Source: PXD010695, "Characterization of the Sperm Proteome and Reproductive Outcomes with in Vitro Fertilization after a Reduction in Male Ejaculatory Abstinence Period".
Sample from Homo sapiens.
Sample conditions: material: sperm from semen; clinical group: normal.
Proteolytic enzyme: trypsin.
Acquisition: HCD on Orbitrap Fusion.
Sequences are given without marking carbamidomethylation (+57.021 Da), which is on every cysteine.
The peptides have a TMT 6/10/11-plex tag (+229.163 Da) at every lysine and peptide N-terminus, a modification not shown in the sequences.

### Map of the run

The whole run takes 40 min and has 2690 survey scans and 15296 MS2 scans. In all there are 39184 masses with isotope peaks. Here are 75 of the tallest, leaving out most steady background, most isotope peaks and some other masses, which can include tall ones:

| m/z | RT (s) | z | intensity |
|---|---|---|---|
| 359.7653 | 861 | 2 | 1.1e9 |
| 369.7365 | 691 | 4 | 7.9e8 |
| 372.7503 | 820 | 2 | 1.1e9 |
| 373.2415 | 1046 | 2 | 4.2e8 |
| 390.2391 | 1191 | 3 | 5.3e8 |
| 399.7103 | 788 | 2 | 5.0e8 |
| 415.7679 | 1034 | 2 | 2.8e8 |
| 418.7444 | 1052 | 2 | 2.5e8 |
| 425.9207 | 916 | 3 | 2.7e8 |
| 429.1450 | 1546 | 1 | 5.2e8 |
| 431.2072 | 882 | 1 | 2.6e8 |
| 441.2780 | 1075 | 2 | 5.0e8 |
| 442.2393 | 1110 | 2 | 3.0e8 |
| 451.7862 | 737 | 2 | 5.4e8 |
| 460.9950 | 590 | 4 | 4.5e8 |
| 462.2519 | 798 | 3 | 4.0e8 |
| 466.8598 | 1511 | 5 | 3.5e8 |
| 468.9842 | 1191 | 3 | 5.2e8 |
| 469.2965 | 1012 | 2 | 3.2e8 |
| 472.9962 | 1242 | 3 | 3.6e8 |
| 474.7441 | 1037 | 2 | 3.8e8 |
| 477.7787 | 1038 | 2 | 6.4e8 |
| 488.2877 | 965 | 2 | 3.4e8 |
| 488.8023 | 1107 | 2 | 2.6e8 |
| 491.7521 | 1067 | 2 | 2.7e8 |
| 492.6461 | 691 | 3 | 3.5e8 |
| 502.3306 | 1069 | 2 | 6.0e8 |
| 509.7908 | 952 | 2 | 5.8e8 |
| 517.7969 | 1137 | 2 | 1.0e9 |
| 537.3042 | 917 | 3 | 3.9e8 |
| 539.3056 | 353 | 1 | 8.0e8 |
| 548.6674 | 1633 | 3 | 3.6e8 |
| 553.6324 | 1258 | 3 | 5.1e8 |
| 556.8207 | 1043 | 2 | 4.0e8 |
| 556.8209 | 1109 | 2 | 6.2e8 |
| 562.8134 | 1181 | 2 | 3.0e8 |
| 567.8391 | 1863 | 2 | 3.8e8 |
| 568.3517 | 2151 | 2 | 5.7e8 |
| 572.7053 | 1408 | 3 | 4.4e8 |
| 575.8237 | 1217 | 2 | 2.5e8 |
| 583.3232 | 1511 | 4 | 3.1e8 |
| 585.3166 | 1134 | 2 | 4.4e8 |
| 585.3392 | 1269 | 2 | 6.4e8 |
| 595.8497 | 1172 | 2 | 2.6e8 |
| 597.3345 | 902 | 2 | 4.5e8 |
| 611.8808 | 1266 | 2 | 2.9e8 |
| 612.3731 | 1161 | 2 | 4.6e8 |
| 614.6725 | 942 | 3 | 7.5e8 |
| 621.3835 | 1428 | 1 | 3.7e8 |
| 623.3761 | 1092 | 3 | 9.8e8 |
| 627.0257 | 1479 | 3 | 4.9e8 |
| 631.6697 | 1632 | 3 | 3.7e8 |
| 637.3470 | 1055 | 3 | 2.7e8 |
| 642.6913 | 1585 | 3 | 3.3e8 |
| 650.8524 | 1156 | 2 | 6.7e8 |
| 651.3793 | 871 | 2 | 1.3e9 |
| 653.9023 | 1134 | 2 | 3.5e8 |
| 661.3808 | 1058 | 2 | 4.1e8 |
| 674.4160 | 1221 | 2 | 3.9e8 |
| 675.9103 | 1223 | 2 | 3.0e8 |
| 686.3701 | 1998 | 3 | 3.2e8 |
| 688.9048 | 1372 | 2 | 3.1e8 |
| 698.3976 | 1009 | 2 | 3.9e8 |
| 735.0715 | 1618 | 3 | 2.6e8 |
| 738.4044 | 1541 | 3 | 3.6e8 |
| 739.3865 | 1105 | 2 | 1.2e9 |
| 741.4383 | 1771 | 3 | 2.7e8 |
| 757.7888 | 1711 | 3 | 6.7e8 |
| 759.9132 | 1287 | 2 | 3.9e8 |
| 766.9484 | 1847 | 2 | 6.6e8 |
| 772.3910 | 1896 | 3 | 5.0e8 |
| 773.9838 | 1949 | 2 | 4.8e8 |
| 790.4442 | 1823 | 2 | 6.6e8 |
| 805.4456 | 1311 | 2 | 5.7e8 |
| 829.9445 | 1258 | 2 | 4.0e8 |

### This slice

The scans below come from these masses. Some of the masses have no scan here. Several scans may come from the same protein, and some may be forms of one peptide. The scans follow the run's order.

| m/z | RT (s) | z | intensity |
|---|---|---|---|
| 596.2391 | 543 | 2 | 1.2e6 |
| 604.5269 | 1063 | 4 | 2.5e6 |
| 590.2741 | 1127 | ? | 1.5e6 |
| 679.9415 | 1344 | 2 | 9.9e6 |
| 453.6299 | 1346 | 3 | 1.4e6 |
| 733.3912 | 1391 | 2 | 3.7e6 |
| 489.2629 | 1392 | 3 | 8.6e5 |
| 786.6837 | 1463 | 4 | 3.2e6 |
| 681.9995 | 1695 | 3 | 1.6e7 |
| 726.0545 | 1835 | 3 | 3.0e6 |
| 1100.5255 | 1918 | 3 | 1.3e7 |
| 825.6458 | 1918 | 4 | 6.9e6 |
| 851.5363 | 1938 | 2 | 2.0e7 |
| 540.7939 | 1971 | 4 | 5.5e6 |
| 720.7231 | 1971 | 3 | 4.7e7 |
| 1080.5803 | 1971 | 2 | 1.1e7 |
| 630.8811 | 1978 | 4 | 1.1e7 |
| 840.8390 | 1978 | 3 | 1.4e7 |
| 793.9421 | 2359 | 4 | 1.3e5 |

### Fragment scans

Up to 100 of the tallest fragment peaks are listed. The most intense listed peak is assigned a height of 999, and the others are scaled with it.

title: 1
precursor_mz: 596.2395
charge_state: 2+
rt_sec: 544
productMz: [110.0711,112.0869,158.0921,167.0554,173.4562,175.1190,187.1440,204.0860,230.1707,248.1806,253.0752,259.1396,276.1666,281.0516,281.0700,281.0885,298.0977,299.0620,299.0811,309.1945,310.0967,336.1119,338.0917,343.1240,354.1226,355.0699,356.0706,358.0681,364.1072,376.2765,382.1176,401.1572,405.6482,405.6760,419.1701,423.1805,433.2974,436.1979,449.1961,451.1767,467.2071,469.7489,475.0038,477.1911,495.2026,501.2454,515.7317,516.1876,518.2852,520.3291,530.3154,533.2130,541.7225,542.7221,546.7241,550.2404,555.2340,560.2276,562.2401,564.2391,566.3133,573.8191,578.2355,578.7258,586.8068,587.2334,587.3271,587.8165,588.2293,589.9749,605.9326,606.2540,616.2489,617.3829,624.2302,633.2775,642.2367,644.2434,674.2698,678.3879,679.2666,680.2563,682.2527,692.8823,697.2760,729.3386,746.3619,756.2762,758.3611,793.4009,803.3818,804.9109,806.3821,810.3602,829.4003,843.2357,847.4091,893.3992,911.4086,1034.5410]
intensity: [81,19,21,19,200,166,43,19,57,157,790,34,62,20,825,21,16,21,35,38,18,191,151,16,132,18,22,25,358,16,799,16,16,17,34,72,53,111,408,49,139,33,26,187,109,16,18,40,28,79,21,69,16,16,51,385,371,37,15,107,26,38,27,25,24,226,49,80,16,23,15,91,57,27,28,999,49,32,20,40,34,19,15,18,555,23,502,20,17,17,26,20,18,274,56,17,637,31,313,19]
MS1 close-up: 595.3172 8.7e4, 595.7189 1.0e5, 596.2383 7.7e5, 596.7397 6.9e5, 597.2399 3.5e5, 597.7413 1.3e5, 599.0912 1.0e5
Rank 1: no reliable match

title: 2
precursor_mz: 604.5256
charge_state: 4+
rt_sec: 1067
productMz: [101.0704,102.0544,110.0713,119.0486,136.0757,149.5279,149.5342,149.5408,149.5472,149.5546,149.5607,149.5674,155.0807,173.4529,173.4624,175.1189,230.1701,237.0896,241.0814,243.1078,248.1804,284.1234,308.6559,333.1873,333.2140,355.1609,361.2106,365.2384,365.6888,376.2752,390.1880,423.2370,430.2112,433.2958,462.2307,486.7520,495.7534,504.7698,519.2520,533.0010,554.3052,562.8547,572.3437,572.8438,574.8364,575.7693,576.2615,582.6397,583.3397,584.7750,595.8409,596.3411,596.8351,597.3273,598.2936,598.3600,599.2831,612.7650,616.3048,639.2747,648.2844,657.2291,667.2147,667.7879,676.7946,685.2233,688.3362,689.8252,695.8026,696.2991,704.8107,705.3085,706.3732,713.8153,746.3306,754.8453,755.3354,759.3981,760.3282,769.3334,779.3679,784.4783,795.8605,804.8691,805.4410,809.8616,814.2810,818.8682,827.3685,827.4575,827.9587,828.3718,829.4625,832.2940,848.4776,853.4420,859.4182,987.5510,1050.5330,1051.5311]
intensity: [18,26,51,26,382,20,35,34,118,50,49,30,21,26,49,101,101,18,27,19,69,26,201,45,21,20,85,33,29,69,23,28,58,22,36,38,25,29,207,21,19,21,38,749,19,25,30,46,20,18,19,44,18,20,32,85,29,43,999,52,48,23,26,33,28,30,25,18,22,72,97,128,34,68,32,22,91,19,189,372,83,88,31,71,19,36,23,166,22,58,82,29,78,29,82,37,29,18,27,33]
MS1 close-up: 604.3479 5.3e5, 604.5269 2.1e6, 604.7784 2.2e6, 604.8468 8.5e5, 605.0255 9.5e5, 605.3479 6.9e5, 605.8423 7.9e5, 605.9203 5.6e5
Rank 1: EEECHFYAGGQVYPGEASR 99%
Fragment assignments:
101.0704  immonium Q
102.0544  immonium E
110.0713  immonium H
136.0757  immonium Y
155.0807  int PG
175.1189  y1
230.1701  whole tag
243.1078  int GGQ
284.1234  int PGE
308.6559  y6(2+)
333.1873  y3
355.1609  int PGEA
390.1880  y7(2+)
462.2307  y4
519.2520  y5
598.2936  y6-H2O
599.2831  b3-H2O
612.7650  b7(2+)
616.3048  y6
639.2747  b8-H2O(2+)
648.2844  b8(2+)
667.7879  b9-H2O(2+)
676.7946  b9(2+)
696.2991  b10-H2O(2+)
705.3085  b10(2+)
760.3282  b11-H2O(2+)
769.3334  b11(2+)
779.3679  y7
809.8616  b12-H2O(2+)
818.8682  b12(2+)

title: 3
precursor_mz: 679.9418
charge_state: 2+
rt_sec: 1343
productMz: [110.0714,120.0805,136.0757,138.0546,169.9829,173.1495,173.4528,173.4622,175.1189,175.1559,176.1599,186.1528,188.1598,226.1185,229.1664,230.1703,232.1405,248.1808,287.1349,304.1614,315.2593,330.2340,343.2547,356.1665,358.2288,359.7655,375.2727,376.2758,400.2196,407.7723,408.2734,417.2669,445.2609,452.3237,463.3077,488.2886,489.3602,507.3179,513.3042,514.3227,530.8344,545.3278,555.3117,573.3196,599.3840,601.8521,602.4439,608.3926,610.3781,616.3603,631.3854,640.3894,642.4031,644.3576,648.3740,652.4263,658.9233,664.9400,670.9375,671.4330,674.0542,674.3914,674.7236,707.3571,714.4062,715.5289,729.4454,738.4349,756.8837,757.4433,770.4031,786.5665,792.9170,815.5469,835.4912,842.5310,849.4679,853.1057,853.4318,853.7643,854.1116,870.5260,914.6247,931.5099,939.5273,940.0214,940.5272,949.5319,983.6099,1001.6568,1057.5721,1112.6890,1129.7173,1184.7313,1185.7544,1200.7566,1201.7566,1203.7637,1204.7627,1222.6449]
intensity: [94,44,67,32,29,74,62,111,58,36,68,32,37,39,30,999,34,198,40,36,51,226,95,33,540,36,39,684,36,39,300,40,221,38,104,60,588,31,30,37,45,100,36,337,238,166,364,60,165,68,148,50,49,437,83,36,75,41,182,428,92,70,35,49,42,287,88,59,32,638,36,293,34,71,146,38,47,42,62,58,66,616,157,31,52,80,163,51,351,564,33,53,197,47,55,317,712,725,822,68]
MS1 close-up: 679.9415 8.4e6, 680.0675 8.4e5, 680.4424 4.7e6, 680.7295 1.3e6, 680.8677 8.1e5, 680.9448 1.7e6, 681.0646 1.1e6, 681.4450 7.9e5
Rank 1: QSQALILK 99%
Fragment assignments:
230.1703  whole tag
287.1349  int SQA
330.2340  a1
358.2288  b1
376.2758  y1
400.2196  int SQAL
417.2669  a2
445.2609  b2
489.3602  y2
545.3278  a3
555.3117  b3-H2O
573.3196  b3
602.4439  y3
616.3603  a4
644.3576  b4
670.9375  p-H2O(2+)
671.4330  p-NH3(2+)
715.5289  y4
729.4454  a5
757.4433  b5
786.5665  y5
842.5310  a6
870.5260  b6
914.6247  y6
983.6099  b7
1001.6568  y7

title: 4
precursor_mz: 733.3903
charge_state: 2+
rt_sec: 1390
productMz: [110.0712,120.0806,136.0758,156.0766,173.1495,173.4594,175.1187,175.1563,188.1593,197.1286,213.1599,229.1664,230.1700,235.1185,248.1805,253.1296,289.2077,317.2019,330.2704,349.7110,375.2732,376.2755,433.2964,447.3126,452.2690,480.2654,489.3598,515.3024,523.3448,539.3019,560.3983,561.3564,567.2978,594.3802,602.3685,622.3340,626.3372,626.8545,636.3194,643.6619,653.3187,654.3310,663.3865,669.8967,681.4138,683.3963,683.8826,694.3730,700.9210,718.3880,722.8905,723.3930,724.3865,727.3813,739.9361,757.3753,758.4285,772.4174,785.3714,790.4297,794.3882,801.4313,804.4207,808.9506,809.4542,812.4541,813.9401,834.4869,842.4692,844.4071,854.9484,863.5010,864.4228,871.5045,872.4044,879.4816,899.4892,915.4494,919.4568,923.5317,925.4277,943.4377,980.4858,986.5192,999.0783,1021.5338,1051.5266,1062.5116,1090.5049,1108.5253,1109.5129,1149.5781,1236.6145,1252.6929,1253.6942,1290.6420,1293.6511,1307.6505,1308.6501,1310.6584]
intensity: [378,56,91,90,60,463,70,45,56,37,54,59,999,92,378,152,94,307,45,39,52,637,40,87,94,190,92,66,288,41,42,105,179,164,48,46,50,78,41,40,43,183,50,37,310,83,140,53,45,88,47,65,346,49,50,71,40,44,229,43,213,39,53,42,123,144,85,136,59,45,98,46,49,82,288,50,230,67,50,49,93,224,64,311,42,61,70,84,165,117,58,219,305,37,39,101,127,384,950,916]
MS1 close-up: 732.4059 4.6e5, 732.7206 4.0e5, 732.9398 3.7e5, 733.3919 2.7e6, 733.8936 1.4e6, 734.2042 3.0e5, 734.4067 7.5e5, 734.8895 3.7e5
Rank 1: SYSSMSAFK 99%
Fragment assignments:
120.0806  immonium F
136.0758  immonium Y
230.1700  whole tag
289.2077  a1
317.2019  b1
376.2755  y1
452.2690  a2
480.2654  b2
523.3448  y2
539.3019  a3
567.2978  b3
594.3802  y3
626.3372  a4
636.3194  b4-H2O
654.3310  b4
681.4138  y4
724.3865  p-H2O(2+)
757.3753  a5
785.3714  b5
812.4541  y5
844.4071  a6
872.4044  b6
899.4892  y6
915.4494  a7
925.4277  b7-H2O
943.4377  b7
986.5192  y7
1062.5116  a8
1090.5049  b8
1149.5781  y8

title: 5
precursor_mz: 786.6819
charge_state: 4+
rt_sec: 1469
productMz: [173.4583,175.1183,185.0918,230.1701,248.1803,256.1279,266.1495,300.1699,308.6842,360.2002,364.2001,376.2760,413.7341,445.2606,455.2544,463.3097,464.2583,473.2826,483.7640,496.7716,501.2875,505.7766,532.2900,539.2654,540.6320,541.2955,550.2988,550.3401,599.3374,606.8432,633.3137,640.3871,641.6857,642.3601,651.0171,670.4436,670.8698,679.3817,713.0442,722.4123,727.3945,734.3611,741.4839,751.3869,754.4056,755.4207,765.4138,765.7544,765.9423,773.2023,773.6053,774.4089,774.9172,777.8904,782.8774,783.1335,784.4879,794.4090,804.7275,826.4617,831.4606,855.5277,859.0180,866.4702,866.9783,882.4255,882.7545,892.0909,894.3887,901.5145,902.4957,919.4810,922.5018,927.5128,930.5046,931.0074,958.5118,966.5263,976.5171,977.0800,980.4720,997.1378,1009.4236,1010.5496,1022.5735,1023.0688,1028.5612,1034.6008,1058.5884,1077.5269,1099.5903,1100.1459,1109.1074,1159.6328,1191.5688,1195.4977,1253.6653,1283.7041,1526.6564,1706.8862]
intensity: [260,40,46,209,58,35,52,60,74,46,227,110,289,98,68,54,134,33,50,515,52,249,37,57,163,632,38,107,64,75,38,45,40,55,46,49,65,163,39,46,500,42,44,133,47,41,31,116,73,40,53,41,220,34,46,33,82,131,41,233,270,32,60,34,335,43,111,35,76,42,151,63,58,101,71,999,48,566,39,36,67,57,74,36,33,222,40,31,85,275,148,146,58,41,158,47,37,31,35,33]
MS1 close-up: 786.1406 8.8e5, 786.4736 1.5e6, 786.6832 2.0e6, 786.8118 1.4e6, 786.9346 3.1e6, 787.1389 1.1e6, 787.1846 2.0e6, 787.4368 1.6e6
Rank 1: SAGPGQVTTALAGAAIKNPGEN[+0.9840]ESSK 99%
Fragment assignments:
230.1701  whole tag
376.2760  y1
445.2606  b3
463.3097  y2
539.2654  y8(2+)
550.3401  y3
599.3374  b5
679.3817  y4
727.3945  b6
774.9172  y10(2+)
794.4090  y5
826.4617  b7
831.4606  y11(2+)
866.9783  y12(2+)
902.4957  y13(2+)
922.5018  y14-NH3(2+)
927.5128  b8
931.0074  y14(2+)
966.5263  y15(2+)
977.0800  b17(2+)
980.4720  y7
1010.5496  b9-H2O
1023.0688  y16(2+)
1028.5612  b9
1058.5884  y17(2+)
1077.5269  y8
1099.5903  b10
1109.1074  y18(2+)
1159.6328  y19(2+)
1191.5688  y9
1283.7041  b12

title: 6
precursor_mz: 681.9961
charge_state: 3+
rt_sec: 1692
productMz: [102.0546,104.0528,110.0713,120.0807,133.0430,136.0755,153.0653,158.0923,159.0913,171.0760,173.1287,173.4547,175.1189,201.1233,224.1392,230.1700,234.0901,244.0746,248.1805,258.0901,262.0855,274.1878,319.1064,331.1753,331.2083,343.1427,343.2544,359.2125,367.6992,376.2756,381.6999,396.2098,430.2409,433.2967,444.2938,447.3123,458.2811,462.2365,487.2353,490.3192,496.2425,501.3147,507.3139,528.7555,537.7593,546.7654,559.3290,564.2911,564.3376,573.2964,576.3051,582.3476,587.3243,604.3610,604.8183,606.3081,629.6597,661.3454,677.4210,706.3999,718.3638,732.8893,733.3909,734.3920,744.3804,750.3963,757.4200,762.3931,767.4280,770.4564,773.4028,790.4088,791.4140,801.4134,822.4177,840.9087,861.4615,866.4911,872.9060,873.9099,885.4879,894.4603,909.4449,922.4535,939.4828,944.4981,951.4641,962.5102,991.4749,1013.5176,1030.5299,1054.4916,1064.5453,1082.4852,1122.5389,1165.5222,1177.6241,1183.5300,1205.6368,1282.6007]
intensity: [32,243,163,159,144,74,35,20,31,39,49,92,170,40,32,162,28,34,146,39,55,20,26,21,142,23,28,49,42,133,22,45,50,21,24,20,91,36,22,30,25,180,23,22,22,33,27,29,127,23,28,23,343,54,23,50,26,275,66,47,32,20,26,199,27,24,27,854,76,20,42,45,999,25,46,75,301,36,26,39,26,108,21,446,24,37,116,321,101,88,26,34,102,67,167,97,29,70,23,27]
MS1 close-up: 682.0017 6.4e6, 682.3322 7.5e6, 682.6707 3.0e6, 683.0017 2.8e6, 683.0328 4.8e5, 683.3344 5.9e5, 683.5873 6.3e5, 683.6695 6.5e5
Rank 1: EVEFGMCTVTCGIGVR 90%
Fragment assignments:
102.0546  immonium E
104.0528  immonium M
120.0807  immonium F
133.0430  immonium C(cam)
158.0923  y1-NH3
173.1287  int TV-CO
175.1189  y1
201.1233  int TV
230.1700  whole tag
234.0901  int CT-CO
244.0746  int CT-H2O
262.0855  int CT
274.1878  y2
319.1064  int TCG
331.1753  y6(2+)
331.2083  y3
359.2125  b1
381.6999  y7(2+)
444.2938  y4
458.2811  b2
501.3147  y5
559.3290  a3
587.3243  b3
661.3454  y6
706.3999  a4
734.3920  b4
744.3804  y7-H2O
762.3931  y7
773.4028  b5-H2O
791.4140  b5
861.4615  y8
894.4603  a6
922.4535  b6
944.4981  y9-H2O
962.5102  y9
1054.4916  a7
1082.4852  b7
1122.5389  y10
1165.5222  b8-H2O
1183.5300  b8
1282.6007  b9

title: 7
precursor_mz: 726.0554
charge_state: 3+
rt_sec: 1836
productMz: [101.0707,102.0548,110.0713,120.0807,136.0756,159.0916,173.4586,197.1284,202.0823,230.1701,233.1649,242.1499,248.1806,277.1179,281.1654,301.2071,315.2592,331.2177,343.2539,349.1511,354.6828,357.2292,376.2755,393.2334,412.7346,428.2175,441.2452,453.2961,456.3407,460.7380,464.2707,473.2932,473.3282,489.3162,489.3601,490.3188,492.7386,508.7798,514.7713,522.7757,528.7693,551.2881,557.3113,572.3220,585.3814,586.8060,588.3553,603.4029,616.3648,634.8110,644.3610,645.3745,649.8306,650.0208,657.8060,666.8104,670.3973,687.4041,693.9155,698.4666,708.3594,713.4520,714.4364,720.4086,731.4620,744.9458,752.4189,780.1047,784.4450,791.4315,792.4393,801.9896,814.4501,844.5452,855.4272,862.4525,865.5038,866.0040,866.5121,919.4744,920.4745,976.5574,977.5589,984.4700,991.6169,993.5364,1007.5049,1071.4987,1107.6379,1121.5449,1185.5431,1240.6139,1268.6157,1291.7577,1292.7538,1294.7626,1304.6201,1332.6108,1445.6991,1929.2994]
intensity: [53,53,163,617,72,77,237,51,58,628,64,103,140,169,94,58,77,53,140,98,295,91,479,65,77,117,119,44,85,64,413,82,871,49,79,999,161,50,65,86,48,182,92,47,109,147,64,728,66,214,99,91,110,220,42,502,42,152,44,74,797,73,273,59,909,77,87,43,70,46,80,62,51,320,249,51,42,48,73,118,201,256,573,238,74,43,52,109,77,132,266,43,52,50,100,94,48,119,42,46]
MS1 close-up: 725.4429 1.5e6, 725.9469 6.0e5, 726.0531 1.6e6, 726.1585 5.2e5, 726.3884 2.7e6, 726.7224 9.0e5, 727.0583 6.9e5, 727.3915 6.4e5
Rank 1: YAPM[+15.9949]FESNFIQINK 99%
Fragment assignments:
101.0707  immonium Q
102.0548  immonium E
120.0807  immonium F
136.0756  immonium Y
202.0823  int SN
230.1701  whole tag
242.1499  int IQ
277.1179  int FE
349.1511  int SNF
376.2755  y1
393.2334  b1
464.2707  b2
473.2932  y2-NH3
490.3188  y2
603.4029  y3
644.3610  b4-CH4SO
708.3594  b4
713.4520  y4-H2O
714.4364  y4-NH3
731.4620  y4
791.4315  b5-CH4SO
844.5452  y5
855.4272  b5
920.4745  b6-CH4SO
984.4700  b6
991.6169  y6
1007.5049  b7-CH4SO
1071.4987  b7
1121.5449  b8-CH4SO
1185.5431  b8
1268.6157  b9-CH4SO
1304.6201  a9
1332.6108  b9
1445.6991  b10
Probably co-isolated: ILELYDPK/2 at m/z 724.94, with b2 456.3407, y2 473.3282, b3 585.3814, y3 588.3553, b4 698.4666, b6 976.5574

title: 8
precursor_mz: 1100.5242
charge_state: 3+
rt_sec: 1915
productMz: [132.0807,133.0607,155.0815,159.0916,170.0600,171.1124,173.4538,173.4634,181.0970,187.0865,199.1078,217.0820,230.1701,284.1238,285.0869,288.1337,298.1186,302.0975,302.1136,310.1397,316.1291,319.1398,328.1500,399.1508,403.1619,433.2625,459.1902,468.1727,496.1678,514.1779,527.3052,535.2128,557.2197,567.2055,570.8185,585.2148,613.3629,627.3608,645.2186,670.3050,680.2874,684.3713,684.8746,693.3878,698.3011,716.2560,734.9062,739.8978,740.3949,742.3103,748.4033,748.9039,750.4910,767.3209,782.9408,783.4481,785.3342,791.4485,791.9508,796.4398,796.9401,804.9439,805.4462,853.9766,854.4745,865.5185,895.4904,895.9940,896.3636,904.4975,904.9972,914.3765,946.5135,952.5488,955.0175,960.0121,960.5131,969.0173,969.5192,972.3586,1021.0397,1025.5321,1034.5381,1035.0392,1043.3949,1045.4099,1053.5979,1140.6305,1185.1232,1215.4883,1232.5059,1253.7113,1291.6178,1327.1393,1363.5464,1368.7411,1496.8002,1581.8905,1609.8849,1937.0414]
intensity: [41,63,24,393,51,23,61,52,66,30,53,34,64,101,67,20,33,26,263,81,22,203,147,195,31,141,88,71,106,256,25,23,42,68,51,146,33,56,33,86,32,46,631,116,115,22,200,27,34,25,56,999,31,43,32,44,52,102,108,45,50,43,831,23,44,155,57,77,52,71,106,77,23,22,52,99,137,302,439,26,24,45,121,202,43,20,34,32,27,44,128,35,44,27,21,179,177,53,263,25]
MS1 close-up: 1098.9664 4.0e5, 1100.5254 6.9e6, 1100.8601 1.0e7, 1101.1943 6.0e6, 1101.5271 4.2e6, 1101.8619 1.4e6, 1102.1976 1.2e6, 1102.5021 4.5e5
Rank 1: YKDSTSLDQLPTEMPGEDDALSEWN 99%
Fragment assignments:
133.0607  y1
155.0815  int PG
159.0916  immonium W
171.1124  int PT-CO
181.0970  int PT-H2O
199.1078  int PT
217.0820  int SE
230.1701  whole tag
284.1238  int PGE
288.1337  int EW-CO
298.1186  int EW-H2O
302.0975  int GED
302.1136  y2-NH3
310.1397  int PTE-H2O
316.1291  int EW
319.1398  y2
328.1500  int PTE
399.1508  int PGED
403.1619  int SEW
433.2625  b3(2+)
459.1902  int PTEM
514.1779  int PGEDD
527.3052  b5(2+)
535.2128  y4
570.8185  b6(2+)
585.2148  int PGEDDA
627.3608  b7(2+)
684.8746  b8(2+)
739.8978  b9-H2O(2+)
740.3949  b9-NH3(2+)
748.9039  b9(2+)
750.4910  b2
796.4398  b10-H2O(2+)
796.9401  b10-NH3(2+)
805.4462  b10(2+)
853.9766  b11(2+)
854.4745  b11(2+) iso1
865.5185  b3
895.4904  b12-H2O(2+)
895.9940  b12-H2O(2+) iso1
904.4975  b12(2+)
904.9972  b12(2+) iso1
952.5488  b4
960.0121  b13-H2O(2+)
960.5131  b13-H2O(2+) iso1
969.0173  b13(2+)
969.5192  b13(2+) iso1
1025.5321  b14-H2O(2+)
1034.5381  b14(2+)
1035.0392  b14(2+) iso1
1053.5979  b5
1140.6305  b6
1215.4883  y11-NH3
1232.5059  y11
1253.7113  b7
1363.5464  y12
1368.7411  b8
1496.8002  b9
1581.8905  a10
1609.8849  b10
1937.0414  b13

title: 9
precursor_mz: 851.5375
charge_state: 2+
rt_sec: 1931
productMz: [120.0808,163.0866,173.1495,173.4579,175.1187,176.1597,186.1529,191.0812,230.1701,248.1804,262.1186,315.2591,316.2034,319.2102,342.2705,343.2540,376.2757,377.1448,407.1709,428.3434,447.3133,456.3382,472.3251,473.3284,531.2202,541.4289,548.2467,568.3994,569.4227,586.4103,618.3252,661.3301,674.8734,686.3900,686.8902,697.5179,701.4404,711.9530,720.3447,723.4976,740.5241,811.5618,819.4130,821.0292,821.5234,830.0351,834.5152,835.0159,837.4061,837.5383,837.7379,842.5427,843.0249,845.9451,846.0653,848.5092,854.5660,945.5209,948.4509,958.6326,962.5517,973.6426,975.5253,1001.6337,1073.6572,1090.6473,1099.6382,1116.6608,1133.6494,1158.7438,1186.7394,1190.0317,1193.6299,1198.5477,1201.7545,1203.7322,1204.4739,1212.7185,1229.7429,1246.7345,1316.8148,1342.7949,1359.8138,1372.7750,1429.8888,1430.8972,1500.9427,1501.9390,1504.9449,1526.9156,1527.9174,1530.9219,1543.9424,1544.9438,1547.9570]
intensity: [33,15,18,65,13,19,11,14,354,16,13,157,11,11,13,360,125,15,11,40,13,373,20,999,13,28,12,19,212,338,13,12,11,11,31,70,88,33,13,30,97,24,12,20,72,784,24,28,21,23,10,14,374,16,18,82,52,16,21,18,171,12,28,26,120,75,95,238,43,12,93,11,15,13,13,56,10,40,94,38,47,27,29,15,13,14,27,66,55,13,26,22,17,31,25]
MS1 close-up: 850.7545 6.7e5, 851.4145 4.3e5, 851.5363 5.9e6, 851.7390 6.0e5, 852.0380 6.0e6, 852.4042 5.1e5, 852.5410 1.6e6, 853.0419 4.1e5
Rank 1: IIREIFDPIK 75% or another sequence or form 25%
Fragment assignments:
120.0808  immonium F
230.1701  whole tag
315.2591  a1
343.2540  b1
376.2757  y1
428.3434  a2
456.3382  b2
568.3994  y3-H2O
586.4103  y3
701.4404  y4
837.5383  b5-NH3
843.0249  p-NH3(2+)
848.5092  y5
854.5660  b5
973.6426  a6
1001.6337  b6
1099.6382  b7-NH3
1116.6608  b7
1246.7345  y8
1342.7949  y9-NH3
1359.8138  y9

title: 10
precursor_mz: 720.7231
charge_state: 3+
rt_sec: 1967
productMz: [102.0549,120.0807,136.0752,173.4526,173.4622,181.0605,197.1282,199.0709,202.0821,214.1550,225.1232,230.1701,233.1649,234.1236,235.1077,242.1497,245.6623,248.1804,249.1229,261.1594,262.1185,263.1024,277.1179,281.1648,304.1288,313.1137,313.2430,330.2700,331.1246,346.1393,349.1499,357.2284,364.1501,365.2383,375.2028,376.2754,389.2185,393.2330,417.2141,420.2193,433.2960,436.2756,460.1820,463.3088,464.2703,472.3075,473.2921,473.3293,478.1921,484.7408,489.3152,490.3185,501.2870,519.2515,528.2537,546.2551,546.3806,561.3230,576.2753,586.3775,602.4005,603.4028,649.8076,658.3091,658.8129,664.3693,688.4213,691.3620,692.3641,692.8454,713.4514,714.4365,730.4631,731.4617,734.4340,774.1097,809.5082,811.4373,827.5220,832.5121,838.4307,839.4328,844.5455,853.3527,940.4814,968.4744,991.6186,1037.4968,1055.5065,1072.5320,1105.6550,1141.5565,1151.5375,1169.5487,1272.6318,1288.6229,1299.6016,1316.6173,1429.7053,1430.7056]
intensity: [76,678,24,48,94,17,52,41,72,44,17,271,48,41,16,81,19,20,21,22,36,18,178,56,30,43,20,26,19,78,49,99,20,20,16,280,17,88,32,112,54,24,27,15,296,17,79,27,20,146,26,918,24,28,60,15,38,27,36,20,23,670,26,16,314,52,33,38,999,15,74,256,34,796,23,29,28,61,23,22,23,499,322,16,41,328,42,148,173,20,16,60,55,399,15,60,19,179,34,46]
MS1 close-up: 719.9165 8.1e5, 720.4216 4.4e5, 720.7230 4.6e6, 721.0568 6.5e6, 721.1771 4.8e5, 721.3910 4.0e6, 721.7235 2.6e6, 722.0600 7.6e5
Against scan 7, this peptide measures about 16.00 Da lighter. The peaks in common include scan 7's b1, b2, y1, y2, y3, y4, y5 and y6. Moved by the same mass: scan 7's b4 to 692.3641, b5 to 839.4328, b6 to 968.4744, b7 to 1055.5065, b8 to 1169.5487.
Rank 1: YAPMFESNFIQINK 99%
Fragment assignments:
102.0549  immonium E
120.0807  immonium F
136.0752  immonium Y
202.0821  int SN
214.1550  int IQ-CO
230.1701  whole tag
233.1649  int FI-CO
234.1236  int NF-CO
242.1497  int IQ
245.6623  y2(2+)
249.1229  int FE-CO
261.1594  int FI
262.1185  int NF
277.1179  int FE
313.1137  int ESN-H2O
331.1246  int ESN
346.1393  int FES-H2O
349.1499  int SNF
364.1501  int FES
365.2383  a1
375.2028  int NFI
376.2754  y1
389.2185  int FIQ
393.2330  b1
436.2756  a2
464.2703  b2
472.3075  y2-H2O
473.2921  y2-NH3
478.1921  int FESN
490.3185  y2
561.3230  b3
586.3775  y3-NH3
603.4028  y3
664.3693  a4
692.3641  b4
713.4514  y4-H2O
714.4365  y4-NH3
731.4617  y4
811.4373  a5
827.5220  y5-NH3
839.4328  b5
844.5455  y5
940.4814  a6
968.4744  b6
991.6186  y6
1037.4968  b7-H2O
1055.5065  b7
1105.6550  y7
1141.5565  a8
1151.5375  b8-H2O
1169.5487  b8
1288.6229  a9
1299.6016  b9-NH3
1316.6173  b9
1429.7053  b10
1430.7056  b10 iso1

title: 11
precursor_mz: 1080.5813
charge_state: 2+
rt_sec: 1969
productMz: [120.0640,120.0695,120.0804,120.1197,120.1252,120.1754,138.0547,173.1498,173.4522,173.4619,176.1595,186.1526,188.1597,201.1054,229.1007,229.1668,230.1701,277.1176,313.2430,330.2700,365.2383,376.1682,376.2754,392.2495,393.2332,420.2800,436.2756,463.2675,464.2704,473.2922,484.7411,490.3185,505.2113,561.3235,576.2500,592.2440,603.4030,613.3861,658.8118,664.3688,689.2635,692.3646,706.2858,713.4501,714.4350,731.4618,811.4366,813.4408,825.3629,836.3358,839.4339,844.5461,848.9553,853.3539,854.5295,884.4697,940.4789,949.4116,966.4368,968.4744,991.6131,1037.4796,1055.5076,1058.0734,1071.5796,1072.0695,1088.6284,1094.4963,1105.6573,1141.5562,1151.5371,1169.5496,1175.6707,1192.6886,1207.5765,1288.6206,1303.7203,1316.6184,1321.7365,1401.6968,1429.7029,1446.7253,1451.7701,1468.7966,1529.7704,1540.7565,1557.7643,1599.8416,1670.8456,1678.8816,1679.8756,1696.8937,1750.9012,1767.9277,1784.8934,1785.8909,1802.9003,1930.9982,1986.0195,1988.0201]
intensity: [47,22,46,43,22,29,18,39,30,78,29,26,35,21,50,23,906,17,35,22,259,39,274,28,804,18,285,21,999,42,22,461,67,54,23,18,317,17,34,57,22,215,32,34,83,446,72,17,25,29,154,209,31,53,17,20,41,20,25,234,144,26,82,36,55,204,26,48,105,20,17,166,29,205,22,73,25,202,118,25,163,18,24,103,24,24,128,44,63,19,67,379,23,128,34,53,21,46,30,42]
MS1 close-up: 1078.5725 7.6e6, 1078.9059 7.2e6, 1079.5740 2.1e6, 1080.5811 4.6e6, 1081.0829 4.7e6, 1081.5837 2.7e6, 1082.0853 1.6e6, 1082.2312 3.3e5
The same neutral mass as scan 10, at another charge and at about the same time. The peaks in common include that scan's b10, y1, y2, y3, y4, y5, y6 and y7.
Rank 1: YAPMFESNFIQINK 99%
Fragment assignments:
120.0804  immonium F
201.1054  int PM-CO
229.1007  int PM
230.1701  whole tag
277.1176  int FE
365.2383  a1
376.1682  int PMF
376.2754  y1
393.2332  b1
436.2756  a2
464.2704  b2
473.2922  y2-NH3
490.3185  y2
505.2113  int PMFE
561.3235  b3
592.2440  int PMFES
603.4030  y3
664.3688  a4
692.3646  b4
706.2858  int PMFESN
713.4501  y4-H2O
714.4350  y4-NH3
731.4618  y4
811.4366  a5
839.4339  b5
844.5461  y5
848.9553  y12(2+)
884.4697  y13(2+)
940.4789  a6
968.4744  b6
991.6131  y6
1055.5076  b7
1071.5796  p-H2O(2+)
1072.0695  p-NH3(2+)
1088.6284  y7-NH3
1105.6573  y7
1141.5562  a8
1151.5371  b8-H2O
1169.5496  b8
1175.6707  y8-NH3
1192.6886  y8
1288.6206  a9
1303.7203  y9-H2O
1316.6184  b9
1321.7365  y9
1429.7029  b10
1451.7701  y10-NH3
1468.7966  y10
1529.7704  a11
1557.7643  b11
1599.8416  y11
1670.8456  b12
1678.8816  y12-H2O
1679.8756  y12-NH3
1696.8937  y12
1750.9012  y13-NH3
1767.9277  y13
1784.8934  b13
1785.8909  b13 iso1

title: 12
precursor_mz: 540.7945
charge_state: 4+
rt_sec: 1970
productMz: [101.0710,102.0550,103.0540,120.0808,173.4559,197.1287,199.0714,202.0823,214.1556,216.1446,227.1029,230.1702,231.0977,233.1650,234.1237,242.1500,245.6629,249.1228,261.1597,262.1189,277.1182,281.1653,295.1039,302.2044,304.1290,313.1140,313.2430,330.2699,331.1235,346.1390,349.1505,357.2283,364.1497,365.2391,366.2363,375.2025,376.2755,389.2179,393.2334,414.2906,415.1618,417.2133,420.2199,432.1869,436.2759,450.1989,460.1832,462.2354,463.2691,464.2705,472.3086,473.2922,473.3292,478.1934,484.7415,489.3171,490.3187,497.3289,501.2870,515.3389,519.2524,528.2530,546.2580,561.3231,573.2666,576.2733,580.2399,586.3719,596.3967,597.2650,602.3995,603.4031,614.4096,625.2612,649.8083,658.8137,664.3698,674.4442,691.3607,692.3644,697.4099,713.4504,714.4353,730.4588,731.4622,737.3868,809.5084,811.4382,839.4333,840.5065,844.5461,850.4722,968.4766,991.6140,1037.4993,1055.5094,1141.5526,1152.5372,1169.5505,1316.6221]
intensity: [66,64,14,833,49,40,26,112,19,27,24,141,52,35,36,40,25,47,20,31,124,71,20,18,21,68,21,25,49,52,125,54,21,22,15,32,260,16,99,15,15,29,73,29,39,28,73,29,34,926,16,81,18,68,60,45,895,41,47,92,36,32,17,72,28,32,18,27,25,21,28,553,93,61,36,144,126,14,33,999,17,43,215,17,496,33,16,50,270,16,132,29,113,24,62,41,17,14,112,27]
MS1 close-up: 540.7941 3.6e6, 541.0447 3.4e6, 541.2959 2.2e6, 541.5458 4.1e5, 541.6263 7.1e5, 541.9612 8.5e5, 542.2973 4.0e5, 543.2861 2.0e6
Same neutral mass as scan 11, at another charge and at about the same time. Shared peaks include that scan's b8, b9, y1, y2, y3, y4, y5 and y6.
Rank 1: YAPMFESNFIQINK 99%
Fragment assignments:
101.0710  immonium Q
102.0550  immonium E
120.0808  immonium F
202.0823  int SN
214.1556  int IQ-CO
230.1702  whole tag
233.1650  int FI-CO
234.1237  int NF-CO
242.1500  int IQ
245.6629  y2(2+)
249.1228  int FE-CO
261.1597  int FI
262.1189  int NF
277.1182  int FE
302.2044  y3(2+)
313.1140  int ESN-H2O
331.1235  int ESN
346.1390  int FES-H2O
349.1505  int SNF
364.1497  int FES
365.2391  a1
366.2363  y4(2+)
375.2025  int NFI
376.2755  y1
389.2179  int FIQ
393.2334  b1
436.2759  a2
462.2354  int SNFI
464.2705  b2
472.3086  y2-H2O
473.2922  y2-NH3
478.1934  int FESN
490.3187  y2
561.3231  b3
586.3719  y3-NH3
603.4031  y3
664.3698  a4
692.3644  b4
713.4504  y4-H2O
714.4353  y4-NH3
731.4622  y4
811.4382  a5
839.4333  b5
844.5461  y5
968.4766  b6
991.6140  y6
1037.4993  b7-H2O
1055.5094  b7
1141.5526  a8
1169.5505  b8
1316.6221  b9

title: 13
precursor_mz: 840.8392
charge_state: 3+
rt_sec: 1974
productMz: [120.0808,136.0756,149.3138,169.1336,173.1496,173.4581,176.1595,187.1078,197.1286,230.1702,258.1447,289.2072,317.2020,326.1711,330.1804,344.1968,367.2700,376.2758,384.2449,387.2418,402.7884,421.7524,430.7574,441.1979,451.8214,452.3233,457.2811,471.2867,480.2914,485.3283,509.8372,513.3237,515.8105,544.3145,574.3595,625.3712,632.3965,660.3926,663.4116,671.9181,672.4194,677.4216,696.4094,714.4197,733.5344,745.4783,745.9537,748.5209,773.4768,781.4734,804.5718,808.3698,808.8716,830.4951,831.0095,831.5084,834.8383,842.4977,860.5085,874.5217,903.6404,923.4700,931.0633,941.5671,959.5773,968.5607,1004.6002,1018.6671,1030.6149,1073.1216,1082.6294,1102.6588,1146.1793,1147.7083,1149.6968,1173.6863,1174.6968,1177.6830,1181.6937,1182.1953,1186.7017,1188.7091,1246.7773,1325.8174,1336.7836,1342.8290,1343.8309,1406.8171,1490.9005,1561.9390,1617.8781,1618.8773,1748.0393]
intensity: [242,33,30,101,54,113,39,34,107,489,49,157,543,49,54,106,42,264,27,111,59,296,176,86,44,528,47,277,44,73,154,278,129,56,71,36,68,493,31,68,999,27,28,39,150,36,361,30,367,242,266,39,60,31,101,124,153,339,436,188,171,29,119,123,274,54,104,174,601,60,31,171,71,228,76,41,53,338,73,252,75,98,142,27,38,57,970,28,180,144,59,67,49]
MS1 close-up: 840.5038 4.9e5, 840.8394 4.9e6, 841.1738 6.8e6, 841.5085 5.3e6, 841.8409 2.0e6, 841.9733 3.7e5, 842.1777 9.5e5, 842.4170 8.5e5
Rank 1: SPVFLSVAFPVEDVAKK 99%
Fragment assignments:
120.0808  immonium F
169.1336  int PV-CO
187.1078  int SV
197.1286  int PV
230.1702  whole tag
258.1447  int SVA
289.2072  a1
317.2020  b1
326.1711  int PVE
344.1968  int PVF
367.2700  y2(2+)
376.2758  y1
402.7884  y3(2+)
441.1979  int PVED
452.3233  y4(2+)
457.2811  int PVFL
485.3283  a3
509.8372  y5(2+)
513.3237  b3
544.3145  int PVFLS
574.3595  y6(2+)
632.3965  a4
660.3926  b4
663.4116  y8-H2O(2+)
672.4194  y8(2+)
733.5344  y2
745.4783  a5
745.9537  y9(2+)
773.4768  b5
781.4734  y10(2+)
804.5718  y3
831.0095  y11(2+)
831.5084  y11(2+) iso1
834.8383  p-H2O(3+)
842.4977  b6-H2O
860.5085  b6
874.5217  y12(2+)
903.6404  y4
931.0633  y13(2+)
941.5671  b7-H2O
959.5773  b7
1004.6002  y14(2+)
1018.6671  y5
1030.6149  b8
1073.1216  b16(2+)
1102.6588  y16(2+)
1147.7083  y6
1177.6830  b9
1246.7773  y7
1325.8174  y8-H2O
1343.8309  y8
1490.9005  y9
1561.9390  y10
1617.8781  b13
1618.8773  b13 iso1
1748.0393  y12

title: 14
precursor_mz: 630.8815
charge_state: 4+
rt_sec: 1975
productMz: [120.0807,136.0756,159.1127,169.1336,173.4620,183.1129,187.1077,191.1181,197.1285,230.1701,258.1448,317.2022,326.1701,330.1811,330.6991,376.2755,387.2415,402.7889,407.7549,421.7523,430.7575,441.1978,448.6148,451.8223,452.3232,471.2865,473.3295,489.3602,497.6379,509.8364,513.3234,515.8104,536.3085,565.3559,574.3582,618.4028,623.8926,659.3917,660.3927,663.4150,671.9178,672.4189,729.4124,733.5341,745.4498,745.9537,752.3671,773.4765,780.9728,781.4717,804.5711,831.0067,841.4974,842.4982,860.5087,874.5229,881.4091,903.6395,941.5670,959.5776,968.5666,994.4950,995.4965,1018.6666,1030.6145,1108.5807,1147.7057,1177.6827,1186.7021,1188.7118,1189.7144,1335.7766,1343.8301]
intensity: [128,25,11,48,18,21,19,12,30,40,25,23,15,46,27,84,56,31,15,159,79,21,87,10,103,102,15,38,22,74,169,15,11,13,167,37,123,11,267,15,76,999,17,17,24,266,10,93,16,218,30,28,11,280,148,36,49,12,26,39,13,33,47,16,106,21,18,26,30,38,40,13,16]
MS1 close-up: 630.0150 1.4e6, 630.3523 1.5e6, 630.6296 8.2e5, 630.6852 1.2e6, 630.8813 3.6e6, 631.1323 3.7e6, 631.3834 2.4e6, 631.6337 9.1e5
Same neutral mass as scan 13, in a different charge state and at about the same time. Shared peaks include that scan's y6, y6(2+), y8, y8(2+), y9(2+), y10(2+), y11(2+) and y12(2+).
Rank 1: SPVFLSVAFPVEDVAKK 99%
Fragment assignments:
120.0807  immonium F
159.1127  int SV-CO
169.1336  int PV-CO
187.1077  int SV
197.1285  int PV
230.1701  whole tag
258.1448  int SVA
317.2022  b1
326.1701  int PVE
376.2755  y1
402.7889  y3(2+)
441.1978  int PVED
448.6148  y8(3+)
452.3232  y4(2+)
497.6379  y9(3+)
509.8364  y5(2+)
513.3234  b3
565.3559  y6-H2O(2+)
574.3582  y6(2+)
623.8926  y7(2+)
660.3927  b4
663.4150  y8-H2O(2+)
672.4189  y8(2+)
733.5341  y2
745.9537  y9(2+)
773.4765  b5
781.4717  y10(2+)
804.5711  y3
831.0067  y11(2+)
842.4982  b6-H2O
860.5087  b6
874.5229  y12(2+)
903.6395  y4
941.5670  b7-H2O
959.5776  b7
1018.6666  y5
1030.6145  b8
1147.7057  y6
1177.6827  b9
1343.8301  y8

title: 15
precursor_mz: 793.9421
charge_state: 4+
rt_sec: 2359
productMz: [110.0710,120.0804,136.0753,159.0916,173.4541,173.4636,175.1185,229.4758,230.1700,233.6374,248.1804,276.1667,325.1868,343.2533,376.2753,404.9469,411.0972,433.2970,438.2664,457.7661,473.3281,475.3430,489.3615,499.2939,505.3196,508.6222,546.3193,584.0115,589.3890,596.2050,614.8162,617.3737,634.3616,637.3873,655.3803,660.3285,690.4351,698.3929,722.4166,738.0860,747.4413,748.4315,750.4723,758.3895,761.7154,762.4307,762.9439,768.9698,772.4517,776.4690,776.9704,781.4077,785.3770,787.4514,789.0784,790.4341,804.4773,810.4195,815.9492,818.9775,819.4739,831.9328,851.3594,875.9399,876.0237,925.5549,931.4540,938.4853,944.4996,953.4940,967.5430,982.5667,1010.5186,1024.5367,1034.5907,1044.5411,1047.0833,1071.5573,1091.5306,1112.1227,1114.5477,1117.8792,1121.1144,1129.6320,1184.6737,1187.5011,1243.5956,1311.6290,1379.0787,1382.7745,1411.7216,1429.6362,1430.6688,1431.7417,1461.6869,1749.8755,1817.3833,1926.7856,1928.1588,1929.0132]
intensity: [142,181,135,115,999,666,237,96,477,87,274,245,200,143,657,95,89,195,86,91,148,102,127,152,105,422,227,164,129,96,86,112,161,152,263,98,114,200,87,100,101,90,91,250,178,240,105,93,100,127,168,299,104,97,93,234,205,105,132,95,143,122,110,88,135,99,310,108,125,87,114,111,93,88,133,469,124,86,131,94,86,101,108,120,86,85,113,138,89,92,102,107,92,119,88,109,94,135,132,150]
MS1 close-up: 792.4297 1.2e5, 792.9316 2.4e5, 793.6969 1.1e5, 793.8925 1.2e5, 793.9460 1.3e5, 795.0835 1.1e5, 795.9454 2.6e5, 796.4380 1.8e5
Rank 1: unknown

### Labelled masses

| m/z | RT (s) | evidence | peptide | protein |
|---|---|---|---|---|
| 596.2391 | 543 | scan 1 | no label | - |
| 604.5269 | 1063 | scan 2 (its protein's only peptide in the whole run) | EEECHFYAGGQVYPGEASR | PRDX4 (rests on one peptide) |
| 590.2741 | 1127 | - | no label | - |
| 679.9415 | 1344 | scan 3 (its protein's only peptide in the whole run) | QSQALILK | NUP188 (rests on one peptide) |
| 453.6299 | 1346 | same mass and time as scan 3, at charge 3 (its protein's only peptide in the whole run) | QSQALILK | NUP188 (rests on one peptide) |
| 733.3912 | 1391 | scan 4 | SYSSMSAFK | GARIN3 |
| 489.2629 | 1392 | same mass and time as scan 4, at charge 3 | SYSSMSAFK | GARIN3 |
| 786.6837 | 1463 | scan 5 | SAGPGQVTTALAGAAIKNPGEN[+0.9840]ESSK | GARIN3 |
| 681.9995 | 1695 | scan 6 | EVEFGMCTVTCGIGVR | SPACA1 |
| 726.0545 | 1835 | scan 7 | YAPM[+15.9949]FESNFIQINK | GARIN3 |
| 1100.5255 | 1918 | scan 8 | YKDSTSLDQLPTEMPGEDDALSEWN | SPACA1 |
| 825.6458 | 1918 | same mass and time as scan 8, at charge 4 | YKDSTSLDQLPTEMPGEDDALSEWN | SPACA1 |
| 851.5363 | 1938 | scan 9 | IIREIFDPIK (uncertain) | - |
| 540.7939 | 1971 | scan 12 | YAPMFESNFIQINK | GARIN3 |
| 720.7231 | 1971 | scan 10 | YAPMFESNFIQINK | GARIN3 |
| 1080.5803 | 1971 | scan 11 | YAPMFESNFIQINK | GARIN3 |
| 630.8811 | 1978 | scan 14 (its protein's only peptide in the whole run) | SPVFLSVAFPVEDVAKK | CABYR (rests on one peptide) |
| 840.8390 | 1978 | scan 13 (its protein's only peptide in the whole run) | SPVFLSVAFPVEDVAKK | CABYR (rests on one peptide) |
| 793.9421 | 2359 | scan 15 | no label | - |

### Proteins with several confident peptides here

- Scans 4, 5, 7, 10, 11 and 12: 3 peptides of Golgi-associated RAB2 interactor protein 3 (GARIN3, Q8TC56). These scans cover residues 14-22, 43-56 and 303-328 of its 605 residues.
- Scans 6 and 8: 2 peptides of Sperm acrosome membrane-associated protein 1 (SPACA1, Q9HBV2). These scans cover residues 78-93 and 269-293 of its 294 residues.